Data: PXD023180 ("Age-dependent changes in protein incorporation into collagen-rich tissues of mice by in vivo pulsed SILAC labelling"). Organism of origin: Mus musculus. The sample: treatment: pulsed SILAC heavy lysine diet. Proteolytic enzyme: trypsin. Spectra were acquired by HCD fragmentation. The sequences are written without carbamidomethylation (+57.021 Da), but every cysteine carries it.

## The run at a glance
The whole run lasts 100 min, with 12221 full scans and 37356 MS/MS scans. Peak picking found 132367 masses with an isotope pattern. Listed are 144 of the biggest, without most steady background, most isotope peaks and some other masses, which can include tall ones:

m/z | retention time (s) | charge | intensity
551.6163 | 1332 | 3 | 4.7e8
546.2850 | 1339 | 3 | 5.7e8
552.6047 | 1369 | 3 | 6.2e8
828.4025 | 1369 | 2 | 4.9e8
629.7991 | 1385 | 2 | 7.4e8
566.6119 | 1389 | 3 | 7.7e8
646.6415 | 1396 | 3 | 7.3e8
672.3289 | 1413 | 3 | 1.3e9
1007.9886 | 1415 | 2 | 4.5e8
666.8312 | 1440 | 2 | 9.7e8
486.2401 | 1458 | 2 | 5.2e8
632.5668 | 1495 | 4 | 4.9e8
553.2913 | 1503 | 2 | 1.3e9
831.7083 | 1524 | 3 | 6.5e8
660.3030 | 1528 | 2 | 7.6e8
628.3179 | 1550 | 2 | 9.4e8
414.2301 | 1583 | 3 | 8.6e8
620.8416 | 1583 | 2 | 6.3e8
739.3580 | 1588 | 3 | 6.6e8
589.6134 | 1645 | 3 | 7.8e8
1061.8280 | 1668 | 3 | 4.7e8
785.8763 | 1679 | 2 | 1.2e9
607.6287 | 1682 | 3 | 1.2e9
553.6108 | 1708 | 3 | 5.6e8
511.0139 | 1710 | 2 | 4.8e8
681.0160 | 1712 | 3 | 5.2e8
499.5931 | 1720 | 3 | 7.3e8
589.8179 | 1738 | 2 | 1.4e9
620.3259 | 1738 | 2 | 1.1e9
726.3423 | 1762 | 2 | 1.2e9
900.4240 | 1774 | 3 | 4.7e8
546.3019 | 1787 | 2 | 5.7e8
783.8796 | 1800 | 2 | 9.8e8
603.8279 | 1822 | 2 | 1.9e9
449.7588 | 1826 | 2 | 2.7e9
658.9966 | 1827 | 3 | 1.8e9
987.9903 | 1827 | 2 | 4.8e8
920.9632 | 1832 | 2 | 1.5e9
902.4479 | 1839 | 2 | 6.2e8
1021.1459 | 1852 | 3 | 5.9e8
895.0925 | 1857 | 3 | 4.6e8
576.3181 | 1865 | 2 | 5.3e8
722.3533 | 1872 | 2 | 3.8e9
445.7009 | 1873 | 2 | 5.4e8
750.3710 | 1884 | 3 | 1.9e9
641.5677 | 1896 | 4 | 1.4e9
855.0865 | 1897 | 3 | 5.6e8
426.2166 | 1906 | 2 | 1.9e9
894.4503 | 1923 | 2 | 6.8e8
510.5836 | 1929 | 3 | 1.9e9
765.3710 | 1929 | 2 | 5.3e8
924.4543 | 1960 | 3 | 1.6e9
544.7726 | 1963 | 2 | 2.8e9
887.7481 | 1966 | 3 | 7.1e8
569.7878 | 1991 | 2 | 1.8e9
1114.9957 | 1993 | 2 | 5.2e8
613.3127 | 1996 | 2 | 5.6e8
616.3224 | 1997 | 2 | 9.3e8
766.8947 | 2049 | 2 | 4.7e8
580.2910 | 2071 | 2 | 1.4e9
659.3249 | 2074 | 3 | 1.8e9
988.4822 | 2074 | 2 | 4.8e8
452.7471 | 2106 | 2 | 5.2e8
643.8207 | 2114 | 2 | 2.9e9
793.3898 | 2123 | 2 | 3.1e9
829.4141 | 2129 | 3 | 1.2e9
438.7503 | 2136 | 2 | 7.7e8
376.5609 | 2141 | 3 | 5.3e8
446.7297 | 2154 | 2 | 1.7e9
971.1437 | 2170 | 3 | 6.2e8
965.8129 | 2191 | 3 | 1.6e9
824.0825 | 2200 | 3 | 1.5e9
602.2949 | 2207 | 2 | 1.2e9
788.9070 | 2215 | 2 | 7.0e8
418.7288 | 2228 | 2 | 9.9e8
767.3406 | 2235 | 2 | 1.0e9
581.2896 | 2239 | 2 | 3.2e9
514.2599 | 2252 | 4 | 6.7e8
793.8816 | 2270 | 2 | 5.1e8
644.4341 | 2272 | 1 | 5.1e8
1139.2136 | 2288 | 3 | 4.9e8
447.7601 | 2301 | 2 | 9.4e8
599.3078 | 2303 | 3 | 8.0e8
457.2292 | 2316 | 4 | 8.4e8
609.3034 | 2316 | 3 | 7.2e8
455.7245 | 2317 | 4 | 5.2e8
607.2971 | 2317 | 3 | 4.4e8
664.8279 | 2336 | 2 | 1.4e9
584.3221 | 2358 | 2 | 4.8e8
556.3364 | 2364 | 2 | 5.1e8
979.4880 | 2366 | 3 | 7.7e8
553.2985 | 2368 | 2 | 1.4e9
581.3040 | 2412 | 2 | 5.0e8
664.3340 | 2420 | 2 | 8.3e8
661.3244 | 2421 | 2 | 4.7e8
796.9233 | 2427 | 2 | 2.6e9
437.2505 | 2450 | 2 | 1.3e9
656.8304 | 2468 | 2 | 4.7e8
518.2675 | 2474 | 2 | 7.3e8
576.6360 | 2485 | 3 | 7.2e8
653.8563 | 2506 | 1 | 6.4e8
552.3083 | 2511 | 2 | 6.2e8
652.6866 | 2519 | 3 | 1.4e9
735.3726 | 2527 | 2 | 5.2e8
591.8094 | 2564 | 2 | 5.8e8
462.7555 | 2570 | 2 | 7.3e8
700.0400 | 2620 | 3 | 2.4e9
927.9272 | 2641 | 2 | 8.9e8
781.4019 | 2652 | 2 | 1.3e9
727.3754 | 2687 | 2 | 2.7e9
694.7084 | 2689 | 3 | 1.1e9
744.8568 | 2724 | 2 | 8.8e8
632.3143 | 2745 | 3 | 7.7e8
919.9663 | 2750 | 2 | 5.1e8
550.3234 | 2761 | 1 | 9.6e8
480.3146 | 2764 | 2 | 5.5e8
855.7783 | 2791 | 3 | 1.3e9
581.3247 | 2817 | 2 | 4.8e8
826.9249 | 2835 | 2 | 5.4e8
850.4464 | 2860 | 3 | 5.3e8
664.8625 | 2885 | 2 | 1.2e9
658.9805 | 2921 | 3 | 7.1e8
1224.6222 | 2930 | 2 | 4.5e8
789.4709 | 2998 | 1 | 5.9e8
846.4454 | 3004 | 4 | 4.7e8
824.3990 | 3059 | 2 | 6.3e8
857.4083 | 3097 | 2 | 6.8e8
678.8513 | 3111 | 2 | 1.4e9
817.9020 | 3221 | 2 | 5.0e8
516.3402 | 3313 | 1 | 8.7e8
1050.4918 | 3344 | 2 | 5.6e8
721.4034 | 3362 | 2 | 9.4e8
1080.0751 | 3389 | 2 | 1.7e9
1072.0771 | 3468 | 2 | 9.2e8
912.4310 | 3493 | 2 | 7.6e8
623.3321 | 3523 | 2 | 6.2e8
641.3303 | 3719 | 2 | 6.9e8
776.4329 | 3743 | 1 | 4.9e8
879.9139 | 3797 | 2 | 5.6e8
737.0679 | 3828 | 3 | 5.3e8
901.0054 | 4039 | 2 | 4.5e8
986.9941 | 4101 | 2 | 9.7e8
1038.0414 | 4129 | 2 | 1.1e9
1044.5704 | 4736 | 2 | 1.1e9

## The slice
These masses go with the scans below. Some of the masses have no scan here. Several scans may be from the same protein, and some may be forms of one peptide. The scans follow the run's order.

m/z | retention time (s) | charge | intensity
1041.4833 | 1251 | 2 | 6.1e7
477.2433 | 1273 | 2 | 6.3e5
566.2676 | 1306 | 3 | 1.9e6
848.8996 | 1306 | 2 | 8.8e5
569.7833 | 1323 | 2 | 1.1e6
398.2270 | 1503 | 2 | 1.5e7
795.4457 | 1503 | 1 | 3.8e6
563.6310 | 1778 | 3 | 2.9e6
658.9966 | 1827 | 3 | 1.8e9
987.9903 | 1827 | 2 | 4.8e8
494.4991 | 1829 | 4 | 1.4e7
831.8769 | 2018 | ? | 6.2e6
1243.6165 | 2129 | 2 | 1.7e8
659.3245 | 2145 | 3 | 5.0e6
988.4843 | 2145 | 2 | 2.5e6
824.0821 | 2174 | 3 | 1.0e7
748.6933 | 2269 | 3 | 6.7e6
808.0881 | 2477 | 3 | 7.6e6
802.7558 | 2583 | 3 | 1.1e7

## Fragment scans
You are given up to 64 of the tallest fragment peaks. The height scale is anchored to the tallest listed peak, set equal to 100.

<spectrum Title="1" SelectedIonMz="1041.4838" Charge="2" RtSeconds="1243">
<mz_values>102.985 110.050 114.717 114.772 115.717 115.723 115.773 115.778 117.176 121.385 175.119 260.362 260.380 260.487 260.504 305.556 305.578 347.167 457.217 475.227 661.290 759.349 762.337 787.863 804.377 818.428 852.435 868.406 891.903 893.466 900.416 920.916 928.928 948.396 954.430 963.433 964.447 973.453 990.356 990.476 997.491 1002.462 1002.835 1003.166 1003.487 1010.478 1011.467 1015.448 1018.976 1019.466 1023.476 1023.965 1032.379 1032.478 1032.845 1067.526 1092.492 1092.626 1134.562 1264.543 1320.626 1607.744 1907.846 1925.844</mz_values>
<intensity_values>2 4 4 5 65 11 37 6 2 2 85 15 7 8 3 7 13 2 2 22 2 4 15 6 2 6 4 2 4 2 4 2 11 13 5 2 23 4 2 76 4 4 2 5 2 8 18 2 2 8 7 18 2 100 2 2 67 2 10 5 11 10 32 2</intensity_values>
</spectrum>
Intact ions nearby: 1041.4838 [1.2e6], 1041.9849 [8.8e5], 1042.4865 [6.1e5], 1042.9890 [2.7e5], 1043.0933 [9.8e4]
Peak assignments: none
Rank 1: unknown

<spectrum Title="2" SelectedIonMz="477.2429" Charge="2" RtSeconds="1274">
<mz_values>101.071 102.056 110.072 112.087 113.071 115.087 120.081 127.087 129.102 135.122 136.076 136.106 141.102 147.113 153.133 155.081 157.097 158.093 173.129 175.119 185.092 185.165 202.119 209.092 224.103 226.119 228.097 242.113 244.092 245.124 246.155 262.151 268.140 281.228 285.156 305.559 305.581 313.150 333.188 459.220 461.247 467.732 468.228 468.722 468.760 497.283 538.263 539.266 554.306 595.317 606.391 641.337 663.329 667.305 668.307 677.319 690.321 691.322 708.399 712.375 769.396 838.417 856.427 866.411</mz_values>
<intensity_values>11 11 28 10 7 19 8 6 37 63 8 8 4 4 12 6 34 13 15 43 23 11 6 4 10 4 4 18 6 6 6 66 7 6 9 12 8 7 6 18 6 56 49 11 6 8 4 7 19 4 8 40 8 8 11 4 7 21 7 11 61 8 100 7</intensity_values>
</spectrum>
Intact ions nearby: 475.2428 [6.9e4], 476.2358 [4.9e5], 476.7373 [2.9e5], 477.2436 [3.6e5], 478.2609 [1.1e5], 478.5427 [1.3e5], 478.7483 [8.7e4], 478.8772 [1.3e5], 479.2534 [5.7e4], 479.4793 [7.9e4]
Peak assignments:
ion	m/z
y10	856.427
y9	769.396
y1	175.119
y7	641.337
a2	157.097
b2	185.092
y6	554.306
b3	242.113
y1-NH3	158.093
y8	712.375
b3-H2O	224.103
immonium R-NH3	112.087
a4	285.156
y10-H2O	838.417
y5	497.283
b4	313.150
int. GPA	226.119
Rank 1: PSGASGPAGPR, 0.99

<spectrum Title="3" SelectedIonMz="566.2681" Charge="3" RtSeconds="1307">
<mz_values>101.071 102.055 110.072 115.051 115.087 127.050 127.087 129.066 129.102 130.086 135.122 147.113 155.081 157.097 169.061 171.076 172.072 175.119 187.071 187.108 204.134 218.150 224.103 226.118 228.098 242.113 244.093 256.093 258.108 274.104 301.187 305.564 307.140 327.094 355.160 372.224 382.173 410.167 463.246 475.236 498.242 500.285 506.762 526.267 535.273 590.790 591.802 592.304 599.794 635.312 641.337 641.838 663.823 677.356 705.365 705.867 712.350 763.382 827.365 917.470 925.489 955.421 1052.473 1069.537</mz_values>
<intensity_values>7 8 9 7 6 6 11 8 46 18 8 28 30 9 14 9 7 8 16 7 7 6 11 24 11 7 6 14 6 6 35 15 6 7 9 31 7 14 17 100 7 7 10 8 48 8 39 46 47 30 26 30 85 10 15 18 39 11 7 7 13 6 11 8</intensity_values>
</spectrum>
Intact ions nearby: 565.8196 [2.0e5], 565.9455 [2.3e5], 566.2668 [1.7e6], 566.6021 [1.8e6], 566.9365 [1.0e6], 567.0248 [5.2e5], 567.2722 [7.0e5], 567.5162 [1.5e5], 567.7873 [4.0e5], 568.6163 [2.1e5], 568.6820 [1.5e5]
Peak assignments:
ion	m/z
y16^3+	475.236
y15^2+	663.823
y12^2+	535.273
y13^2+	599.794
y1-H2O	129.102
y16^2+	712.350
y4	372.224
int. PG	155.081
y14^2+	635.312
y1	147.113
int. PGA	226.118
y1-NH3	130.086
y10^2+	463.246
b2	187.071
b3-H2O	256.093
b5-H2O	410.167
b2-H2O	169.061
y10	925.489
int. GSP-H2O	224.103
int. PG-CO	127.087
y11^2+	506.762
int. PGAE	355.160
a1	102.055
y13-H2O^2+	590.790
int. GA	129.066
y12-H2O^2+	526.267
y12	1069.537
y6	500.285
int. GA-CO	101.071
int. GSP	242.113
b3	274.104
y2	218.150
int. GAE	258.108
int. DGA	244.093
Rank 1: EGSPGAEGSPGRDGAPGAK, 0.99

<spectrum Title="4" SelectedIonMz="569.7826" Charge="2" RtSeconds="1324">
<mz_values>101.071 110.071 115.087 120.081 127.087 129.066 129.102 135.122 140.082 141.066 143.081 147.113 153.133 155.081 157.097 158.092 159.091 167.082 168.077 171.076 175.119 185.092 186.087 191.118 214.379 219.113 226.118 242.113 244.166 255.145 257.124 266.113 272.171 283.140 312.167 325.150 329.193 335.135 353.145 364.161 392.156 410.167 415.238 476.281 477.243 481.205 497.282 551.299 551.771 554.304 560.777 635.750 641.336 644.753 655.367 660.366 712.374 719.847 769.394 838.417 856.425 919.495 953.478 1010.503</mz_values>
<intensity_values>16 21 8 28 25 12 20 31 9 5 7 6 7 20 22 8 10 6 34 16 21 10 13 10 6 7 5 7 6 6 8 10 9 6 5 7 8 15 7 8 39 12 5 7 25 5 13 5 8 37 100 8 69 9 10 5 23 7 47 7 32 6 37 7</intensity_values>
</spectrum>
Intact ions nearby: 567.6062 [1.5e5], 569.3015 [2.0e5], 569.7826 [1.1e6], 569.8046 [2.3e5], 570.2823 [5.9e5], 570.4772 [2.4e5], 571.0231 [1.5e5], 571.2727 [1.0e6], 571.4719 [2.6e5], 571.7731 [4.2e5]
Against scan 2, the neutral mass is about 185.08 Da heavier. The peaks in common include scan 2's y1, y5, y6, y7, y8, y9 and y10.
Peak assignments:
ion	m/z
prec-H2O^2+	560.777
y7	641.336
y9	769.394
y6	554.304
y11	953.478
b2-H2O	168.077
y10	856.425
int. GP-CO	127.087
y11^2+	477.243
y8	712.374
int. PS-CO	157.097
y1	175.119
int. GP	155.081
a1	101.071
y5	497.282
b2	186.087
int. GA	129.066
b5-NH3	410.167
b3-NH3	266.113
int. PS	185.092
y2	272.171
y3	329.193
a2	158.092
int. GPS	242.113
y12	1010.503
y10-H2O	838.417
b4-NH3	353.145
b3	283.140
int. PS-H2O	167.082
a3	255.145
y3-NH3	312.167
int. GPA	226.118
b6-NH3	481.205
Rank 1: QGPSGASGPAGPR, 0.99

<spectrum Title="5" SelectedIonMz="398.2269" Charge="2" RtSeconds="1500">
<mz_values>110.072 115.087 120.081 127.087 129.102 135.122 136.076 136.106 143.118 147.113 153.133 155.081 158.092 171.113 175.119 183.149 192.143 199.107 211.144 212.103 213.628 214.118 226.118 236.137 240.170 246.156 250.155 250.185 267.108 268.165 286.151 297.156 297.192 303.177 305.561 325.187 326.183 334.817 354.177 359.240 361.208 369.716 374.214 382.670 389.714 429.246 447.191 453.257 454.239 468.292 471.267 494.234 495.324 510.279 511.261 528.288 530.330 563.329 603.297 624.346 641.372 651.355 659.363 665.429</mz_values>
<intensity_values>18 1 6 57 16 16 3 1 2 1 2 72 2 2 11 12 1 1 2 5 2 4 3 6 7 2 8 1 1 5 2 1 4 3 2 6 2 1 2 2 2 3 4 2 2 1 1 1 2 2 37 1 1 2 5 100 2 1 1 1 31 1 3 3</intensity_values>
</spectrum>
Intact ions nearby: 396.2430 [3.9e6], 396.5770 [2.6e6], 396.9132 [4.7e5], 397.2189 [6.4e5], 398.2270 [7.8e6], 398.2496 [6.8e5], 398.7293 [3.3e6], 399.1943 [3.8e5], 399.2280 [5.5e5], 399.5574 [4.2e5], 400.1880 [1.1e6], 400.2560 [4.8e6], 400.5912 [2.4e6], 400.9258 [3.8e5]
Peak assignments:
ion	m/z
y6	528.288
b2	155.081
a2	127.087
y5	471.267
y7	641.372
int. PI-CO	183.149
y1	175.119
b3-H2O	250.155
a3	240.170
b4	325.187
y5^2+	236.137
y6-NH3	511.261
b3	268.165
a4	297.192
y4	374.214
y3	303.177
int. GPA	226.118
y8^2+	369.716
y1-NH3	158.092
y5-NH3	454.239
int. PI	211.144
prec-NH3^2+	389.714
int. IG-CO	143.118
int. IG	171.113
y2	246.156
y3-NH3	286.151
int. PAGA	297.156
y7-NH3	624.346
Rank 1: GPIGPAGAR, 0.99

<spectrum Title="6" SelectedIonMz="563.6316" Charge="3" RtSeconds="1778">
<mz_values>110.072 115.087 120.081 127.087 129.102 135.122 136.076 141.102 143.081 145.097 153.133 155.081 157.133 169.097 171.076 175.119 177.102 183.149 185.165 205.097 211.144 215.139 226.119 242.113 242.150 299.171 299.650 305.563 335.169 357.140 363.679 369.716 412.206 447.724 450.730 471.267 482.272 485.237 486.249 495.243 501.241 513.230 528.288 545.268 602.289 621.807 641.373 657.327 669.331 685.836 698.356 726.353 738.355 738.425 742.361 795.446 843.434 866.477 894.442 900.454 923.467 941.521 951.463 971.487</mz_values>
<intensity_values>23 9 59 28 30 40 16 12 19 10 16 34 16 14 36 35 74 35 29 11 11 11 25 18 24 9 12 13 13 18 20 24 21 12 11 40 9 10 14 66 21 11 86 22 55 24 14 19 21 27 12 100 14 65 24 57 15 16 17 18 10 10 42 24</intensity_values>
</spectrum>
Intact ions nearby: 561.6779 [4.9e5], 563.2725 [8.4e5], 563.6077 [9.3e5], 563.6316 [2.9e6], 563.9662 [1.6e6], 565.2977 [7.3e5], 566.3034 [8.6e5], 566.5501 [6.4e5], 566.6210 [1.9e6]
Relative to scan 5, this peptide measures about 893.43 Da heavier. Recurring here: that scan's y1, y5, y6, y7 and y8^2+.
Peak assignments:
ion	m/z
b8	726.353
y6	528.288
y8	738.425
y9	795.446
b11	951.463
y5	471.267
y1	175.119
int. GPA	226.119
y8^2+	369.716
b9^2+	412.206
b7	669.331
b5	501.241
b8^2+	363.679
b10	894.442
y10	866.477
y7	641.373
b7^2+	335.169
b10^2+	447.724
a8	698.356
b6^2+	299.650
a11	923.467
y11^2+	482.272
Rank 1: RGETGPAGPAGPIGPAGAR, 0.99

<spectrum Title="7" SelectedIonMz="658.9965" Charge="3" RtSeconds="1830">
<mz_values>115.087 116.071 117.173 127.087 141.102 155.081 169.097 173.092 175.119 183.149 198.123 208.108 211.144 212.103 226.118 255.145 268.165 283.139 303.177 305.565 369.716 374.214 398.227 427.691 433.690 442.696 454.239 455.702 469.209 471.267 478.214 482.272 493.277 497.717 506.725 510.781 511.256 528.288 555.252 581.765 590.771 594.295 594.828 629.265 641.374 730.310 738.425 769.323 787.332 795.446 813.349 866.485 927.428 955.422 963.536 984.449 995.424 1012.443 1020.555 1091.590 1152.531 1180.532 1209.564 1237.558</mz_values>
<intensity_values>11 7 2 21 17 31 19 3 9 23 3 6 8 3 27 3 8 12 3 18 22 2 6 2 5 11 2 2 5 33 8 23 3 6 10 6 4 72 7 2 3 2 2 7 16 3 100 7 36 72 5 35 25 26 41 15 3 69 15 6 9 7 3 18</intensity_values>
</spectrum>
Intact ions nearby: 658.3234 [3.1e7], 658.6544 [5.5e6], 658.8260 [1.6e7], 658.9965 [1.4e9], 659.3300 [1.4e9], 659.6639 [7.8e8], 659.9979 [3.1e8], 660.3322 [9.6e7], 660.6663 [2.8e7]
Against scan 6, the neutral mass is about 286.09 Da heavier. The peaks in common include that scan's y5, y6, y7, y8, y8^2+, y9, y10 and y11^2+. Shifted by that mass, divided by the ion's charge: that scan's b5 to 787.332 (b8 here), b6^2+ to 442.696 (b9^2+ here), b7 to 955.422 (b10 here), b7^2+ to 478.214 (b10^2+ here), b8 to 1012.443 (b11 here).
Peak assignments:
ion	m/z
y8	738.425
y6	528.288
y9	795.446
b11	1012.443
y11	963.536
b8	787.332
y10	866.485
y5	471.267
int. GP	155.081
int. GPA	226.118
b10	955.422
a10	927.428
int. PI-CO	183.149
y11^2+	482.272
y8^2+	369.716
int. GP-CO	127.087
int. PA	169.097
b14	1237.558
int. PA-CO	141.102
y7	641.374
y12	1020.555
a11	984.449
int. GPAG	283.139
b9^2+	442.696
b11^2+	506.725
y1	175.119
a13	1152.531
int. GPI	268.165
int. PI	211.144
b10^2+	478.214
b13	1180.532
b8-H2O	769.323
b6	629.265
b12^2+	555.252
b11-H2O^2+	497.717
y12^2+	510.781
y13	1091.590
y9^2+	398.227
b9-H2O^2+	433.690
b10-H2O^2+	469.209
y6-NH3	511.256
b13^2+	590.771
y3	303.177
b7	730.310
int. PAGPIG	493.277
b11-NH3	995.424
a14	1209.564
y14^2+	594.828
y4	374.214
y5-NH3	454.239
b13-H2O^2+	581.765
Rank 1: NGDRGETGPAGPAGPIGPAGAR, 0.99

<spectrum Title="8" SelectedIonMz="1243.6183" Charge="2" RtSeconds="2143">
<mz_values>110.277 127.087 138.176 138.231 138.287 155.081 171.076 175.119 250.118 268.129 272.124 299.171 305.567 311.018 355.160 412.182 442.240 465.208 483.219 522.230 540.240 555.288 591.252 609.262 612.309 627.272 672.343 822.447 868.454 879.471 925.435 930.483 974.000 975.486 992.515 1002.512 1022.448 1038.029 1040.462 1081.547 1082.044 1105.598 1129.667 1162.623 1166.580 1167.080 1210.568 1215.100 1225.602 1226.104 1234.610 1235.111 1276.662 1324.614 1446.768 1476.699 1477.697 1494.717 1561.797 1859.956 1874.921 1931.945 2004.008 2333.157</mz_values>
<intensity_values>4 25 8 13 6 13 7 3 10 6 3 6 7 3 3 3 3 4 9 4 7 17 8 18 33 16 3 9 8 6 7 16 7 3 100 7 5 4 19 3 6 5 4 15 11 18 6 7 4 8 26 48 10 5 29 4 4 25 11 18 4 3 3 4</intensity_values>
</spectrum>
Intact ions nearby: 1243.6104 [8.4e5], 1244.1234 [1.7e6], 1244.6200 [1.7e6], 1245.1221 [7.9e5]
Peak assignments:
ion	m/z
y10	992.515
prec-NH3^2+	1235.111
y6	612.309
y15	1446.768
prec-H2O^2+	1234.610
b17	1494.717
a2	127.087
b12	1040.462
b8-H2O	609.262
y25^2+ 13C	1167.080
y19	1859.956
y5	555.288
b8	627.272
y19^2+	930.483
y12	1162.623
b2	155.081
y25^2+	1166.580
y16	1561.797
b3-H2O	250.118
y13	1276.662
y8	822.447
b6	483.219
int. P(+15.99)G	171.076
y26^2+	1215.100
b7	540.240
y21^2+	1002.512
b11	925.435
y20^2+	974.000
int. P(+15.99)GK	299.171
y9	879.471
b14	1210.568
y23^2+ 13C	1082.044
b3	268.129
b15	1324.614
b12-H2O	1022.448
y11	1105.598
b17-NH3	1477.697
y22^2+	1038.029
b6-H2O	465.208
b21	1874.921
b17-H2O	1476.699
b7-H2O	522.230
y4	442.240
y23^2+	1081.547
y1	175.119
y10-NH3	975.486
int. PP(+15.99)GS	355.160
b5	412.182
y21	2004.008
b22	1931.945
Rank 1: GPP(+15.99)GSAGSP(+15.99)GKDGLNGLP(+15.99)GPIGP(+15.99)P(+15.99)GPR, 0.65; else anything else, 0.35

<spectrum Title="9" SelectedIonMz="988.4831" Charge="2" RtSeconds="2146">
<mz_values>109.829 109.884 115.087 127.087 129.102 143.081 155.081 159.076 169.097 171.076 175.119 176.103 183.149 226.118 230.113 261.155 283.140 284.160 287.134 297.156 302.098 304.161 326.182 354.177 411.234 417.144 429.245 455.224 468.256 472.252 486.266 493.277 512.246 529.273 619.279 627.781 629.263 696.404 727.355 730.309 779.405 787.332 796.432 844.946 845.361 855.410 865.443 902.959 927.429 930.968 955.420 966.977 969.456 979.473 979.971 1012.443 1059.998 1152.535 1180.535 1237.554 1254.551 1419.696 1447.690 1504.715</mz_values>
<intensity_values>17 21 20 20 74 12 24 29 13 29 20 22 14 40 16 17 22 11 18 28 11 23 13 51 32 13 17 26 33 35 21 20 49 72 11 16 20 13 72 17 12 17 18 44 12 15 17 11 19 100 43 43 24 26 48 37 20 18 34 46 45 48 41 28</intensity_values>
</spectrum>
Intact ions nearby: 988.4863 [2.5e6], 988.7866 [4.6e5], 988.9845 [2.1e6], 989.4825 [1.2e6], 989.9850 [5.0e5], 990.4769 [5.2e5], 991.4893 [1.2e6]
Compared with scan 7, the neutral mass is about 0.98 Da heavier. The peaks in common include that scan's b6, b7, b8, b10, b11, b13 and b14. Moved by the same mass: that scan's y1 to 176.103, y3 to 304.161, y5 to 472.252, y6 to 529.273, y9 to 796.432.
Peak assignments:
ion	m/z
y6	529.273
y6-NH3	512.246
prec-NH3^2+	979.971
a16	1419.696
b14	1237.554
b10	955.420
b16	1447.690
int. GPA	226.118
b11	1012.443
y5	472.252
b13	1180.535
y1-NH3	159.076
b17	1504.715
int. AGPA	297.156
y5-NH3	455.224
prec-H2O^2+	979.473
y3	304.161
int. GPAG	283.140
y1	176.103
b6	629.263
int. PAGPIG	493.277
a10	927.429
y3-NH3	287.134
y9	796.432
a13	1152.535
b7	730.309
b8	787.332
y2-NH3	230.113
y9-NH3	779.405
b14^2+	619.279
Rank 1: NGDRGETGPAGPAGPIGPAGAR(+0.98), 0.90

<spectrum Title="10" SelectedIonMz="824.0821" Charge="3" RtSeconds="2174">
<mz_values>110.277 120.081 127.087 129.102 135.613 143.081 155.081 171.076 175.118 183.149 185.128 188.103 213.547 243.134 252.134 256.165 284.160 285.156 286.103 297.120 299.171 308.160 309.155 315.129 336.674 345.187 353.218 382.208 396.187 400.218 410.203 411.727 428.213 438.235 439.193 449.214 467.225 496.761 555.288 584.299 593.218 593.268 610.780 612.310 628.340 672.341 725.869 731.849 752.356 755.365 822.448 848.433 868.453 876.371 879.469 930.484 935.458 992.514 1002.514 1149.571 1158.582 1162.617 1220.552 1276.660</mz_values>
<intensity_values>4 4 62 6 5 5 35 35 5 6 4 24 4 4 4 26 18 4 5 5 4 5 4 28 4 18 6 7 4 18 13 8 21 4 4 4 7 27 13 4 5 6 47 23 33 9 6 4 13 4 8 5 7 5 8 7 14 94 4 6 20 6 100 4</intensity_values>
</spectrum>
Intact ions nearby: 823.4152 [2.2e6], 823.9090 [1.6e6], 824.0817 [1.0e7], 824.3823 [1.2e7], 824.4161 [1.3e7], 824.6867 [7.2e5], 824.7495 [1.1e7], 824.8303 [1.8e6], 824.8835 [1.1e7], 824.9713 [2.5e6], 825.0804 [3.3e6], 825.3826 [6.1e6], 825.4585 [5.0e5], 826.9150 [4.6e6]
Peak assignments:
ion	m/z
y10	992.514
a2	127.087
b2	155.081
int. P(+15.99)G	171.076
int. GSP(+15.99)G	315.129
y10^2+	496.761
y6	612.310
y25^2+	1158.582
int. GLP(+15.99)	284.160
y3	345.187
int. PPGSA	410.203
y5	555.288
y8^2+	411.727
y9	879.469
y8	822.448
b6	467.225
y19^2+	930.484
y12	1162.617
b8-H2O	593.268
y25-H2O^2+	1149.571
int. P(+15.99)G-CO	143.081
y1	175.118
int. P(+15.99)GPIG	438.235
b3	252.134
b4	309.155
y13	1276.660
b6-H2O	449.214
int. P(+15.99)GK	299.171
y21^2+	1002.514
int. P(+15.99)GKDGL	584.299
int. GLN	285.156
b5	396.187
Rank 1: GPPGSAGSP(+15.99)GKDGLNGLP(+15.99)GPIGPP(+15.99)GP(+15.99)R, 0.60; else GPPGSAGSP(+15.99)GKDGLNGLP(+15.99)GPIGP(+15.99)P(+15.99)GPR, 0.10; else anything else, 0.30

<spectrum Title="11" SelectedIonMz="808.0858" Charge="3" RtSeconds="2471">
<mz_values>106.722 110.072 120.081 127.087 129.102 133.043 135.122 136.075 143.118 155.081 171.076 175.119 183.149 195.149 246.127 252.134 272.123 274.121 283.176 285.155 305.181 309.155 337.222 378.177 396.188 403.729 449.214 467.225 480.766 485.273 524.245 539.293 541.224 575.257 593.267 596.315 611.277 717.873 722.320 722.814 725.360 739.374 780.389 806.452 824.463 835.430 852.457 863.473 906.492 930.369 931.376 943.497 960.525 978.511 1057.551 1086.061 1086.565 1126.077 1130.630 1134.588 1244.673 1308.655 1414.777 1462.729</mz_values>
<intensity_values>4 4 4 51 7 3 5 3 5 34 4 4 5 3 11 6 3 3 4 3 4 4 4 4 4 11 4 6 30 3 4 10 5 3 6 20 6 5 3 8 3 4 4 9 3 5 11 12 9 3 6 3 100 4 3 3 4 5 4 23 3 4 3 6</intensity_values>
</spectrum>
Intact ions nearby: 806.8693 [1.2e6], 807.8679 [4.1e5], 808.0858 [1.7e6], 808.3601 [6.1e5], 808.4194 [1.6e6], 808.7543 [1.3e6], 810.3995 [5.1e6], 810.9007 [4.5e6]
Peak assignments:
ion	m/z
y10	960.525
a2	127.087
b2	155.081
y10^2+	480.766
y25^2+	1134.588
y6	596.315
y9	863.473
y8^2+	403.729
y5	539.293
y19^2+	906.492
y8	806.452
b8-H2O	593.267
b6	467.225
b17	1462.729
b8	611.277
b3	252.134
y25-NH3^2+	1126.077
y12	1130.630
int. PGK	283.176
y24^2+ 13C	1086.565
b4	309.155
int. P(+15.99)G	171.076
b6-H2O	449.214
b7	524.245
y21^2+	978.511
y1	175.119
b18^2+	780.389
b5	396.188
b5-H2O	378.177
y13	1244.673
y15	1414.777
y23^2+	1057.551
int. GLN	285.155
y10-NH3	943.497
y24^2+	1086.061
Rank 1: GPPGSAGSPGKDGLNGLPGPIGPP(+15.99)GPR, 0.65; else anything else, 0.35

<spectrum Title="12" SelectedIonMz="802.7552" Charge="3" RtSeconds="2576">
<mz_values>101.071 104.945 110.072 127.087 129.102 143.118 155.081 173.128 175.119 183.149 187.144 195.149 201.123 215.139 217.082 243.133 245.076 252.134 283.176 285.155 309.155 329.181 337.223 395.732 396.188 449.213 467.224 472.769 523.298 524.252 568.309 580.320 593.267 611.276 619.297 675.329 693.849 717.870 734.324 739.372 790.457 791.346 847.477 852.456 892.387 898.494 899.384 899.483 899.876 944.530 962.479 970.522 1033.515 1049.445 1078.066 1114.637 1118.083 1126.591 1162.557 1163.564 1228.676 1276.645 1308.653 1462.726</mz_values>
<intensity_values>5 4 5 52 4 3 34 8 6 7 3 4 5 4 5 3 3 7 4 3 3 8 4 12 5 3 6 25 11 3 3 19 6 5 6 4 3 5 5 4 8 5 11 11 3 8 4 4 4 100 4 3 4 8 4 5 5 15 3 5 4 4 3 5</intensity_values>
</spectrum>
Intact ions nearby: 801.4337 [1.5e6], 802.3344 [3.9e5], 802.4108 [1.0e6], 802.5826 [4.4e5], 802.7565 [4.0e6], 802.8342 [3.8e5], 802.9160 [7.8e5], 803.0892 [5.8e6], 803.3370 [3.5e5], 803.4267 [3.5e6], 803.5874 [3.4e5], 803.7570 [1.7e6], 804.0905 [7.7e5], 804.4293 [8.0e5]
Peak assignments:
ion	m/z
y10	944.530
a2	127.087
b2	155.081
y10^2+	472.769
y6	580.320
y25^2+	1126.591
y8^2+	395.732
y9	847.477
y5	523.298
y8	790.457
y19^2+	898.494
b3	252.134
y1	175.119
b8-H2O	593.267
b6	467.224
b8	611.276
y12	1114.637
y25-NH3^2+	1118.083
b17	1462.726
b5	396.188
int. PGK	283.176
b16^2+	675.329
y13	1228.676
y24^2+	1078.066
b6-H2O	449.213
b4	309.155
y21^2+	970.522
int. GLN	285.155
int. PGKDGL	568.309
Rank 1: GPPGSAGSPGKDGLNGLPGPIGPPGPR, 0.99

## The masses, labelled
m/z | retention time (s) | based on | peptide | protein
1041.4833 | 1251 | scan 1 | unlabelled | -
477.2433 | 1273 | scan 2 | PSGASGPAGPR | Col1a1
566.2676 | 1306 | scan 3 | EGSPGAEGSPGRDGAPGAK | Col1a1
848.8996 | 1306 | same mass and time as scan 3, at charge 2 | EGSPGAEGSPGRDGAPGAK | Col1a1
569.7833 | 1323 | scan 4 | QGPSGASGPAGPR | Col1a1
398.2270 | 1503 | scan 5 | GPIGPAGAR | Col1a1
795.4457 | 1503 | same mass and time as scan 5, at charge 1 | GPIGPAGAR | Col1a1
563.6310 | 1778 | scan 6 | RGETGPAGPAGPIGPAGAR | Col1a1
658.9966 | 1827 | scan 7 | NGDRGETGPAGPAGPIGPAGAR | Col1a1
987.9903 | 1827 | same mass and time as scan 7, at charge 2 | NGDRGETGPAGPAGPIGPAGAR | Col1a1
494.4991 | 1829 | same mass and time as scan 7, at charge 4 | NGDRGETGPAGPAGPIGPAGAR | Col1a1
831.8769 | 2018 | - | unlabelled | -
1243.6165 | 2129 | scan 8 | GPP(+15.99)GSAGSP(+15.99)GKDGLNGLP(+15.99)GPIGP(+15.99)P(+15.99)GPR (uncertain) | Col1a1, if the peptide is right
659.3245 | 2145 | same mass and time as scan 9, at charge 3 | NGDRGETGPAGPAGPIGPAGAR(+0.98) | Col1a1
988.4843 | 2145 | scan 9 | NGDRGETGPAGPAGPIGPAGAR(+0.98) | Col1a1
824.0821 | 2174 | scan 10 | GPPGSAGSP(+15.99)GKDGLNGLP(+15.99)GPIGPP(+15.99)GP(+15.99)R (uncertain) | Col1a1, if the peptide is right
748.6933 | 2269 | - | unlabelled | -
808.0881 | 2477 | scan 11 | GPPGSAGSPGKDGLNGLPGPIGPP(+15.99)GPR (uncertain) | Col1a1, if the peptide is right
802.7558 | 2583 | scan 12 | GPPGSAGSPGKDGLNGLPGPIGPPGPR | Col1a1

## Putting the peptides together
- Scans 2, 3, 4, 5, 6, 7, 9 and 12: 7 peptides of Collagen alpha-1(I) chain (Col1a1, P11087). These scans cover residues 1004-1022, 1052-1073 and 1118-1157 of its 1453 residues. Scans 8, 10 and 11 may belong here too.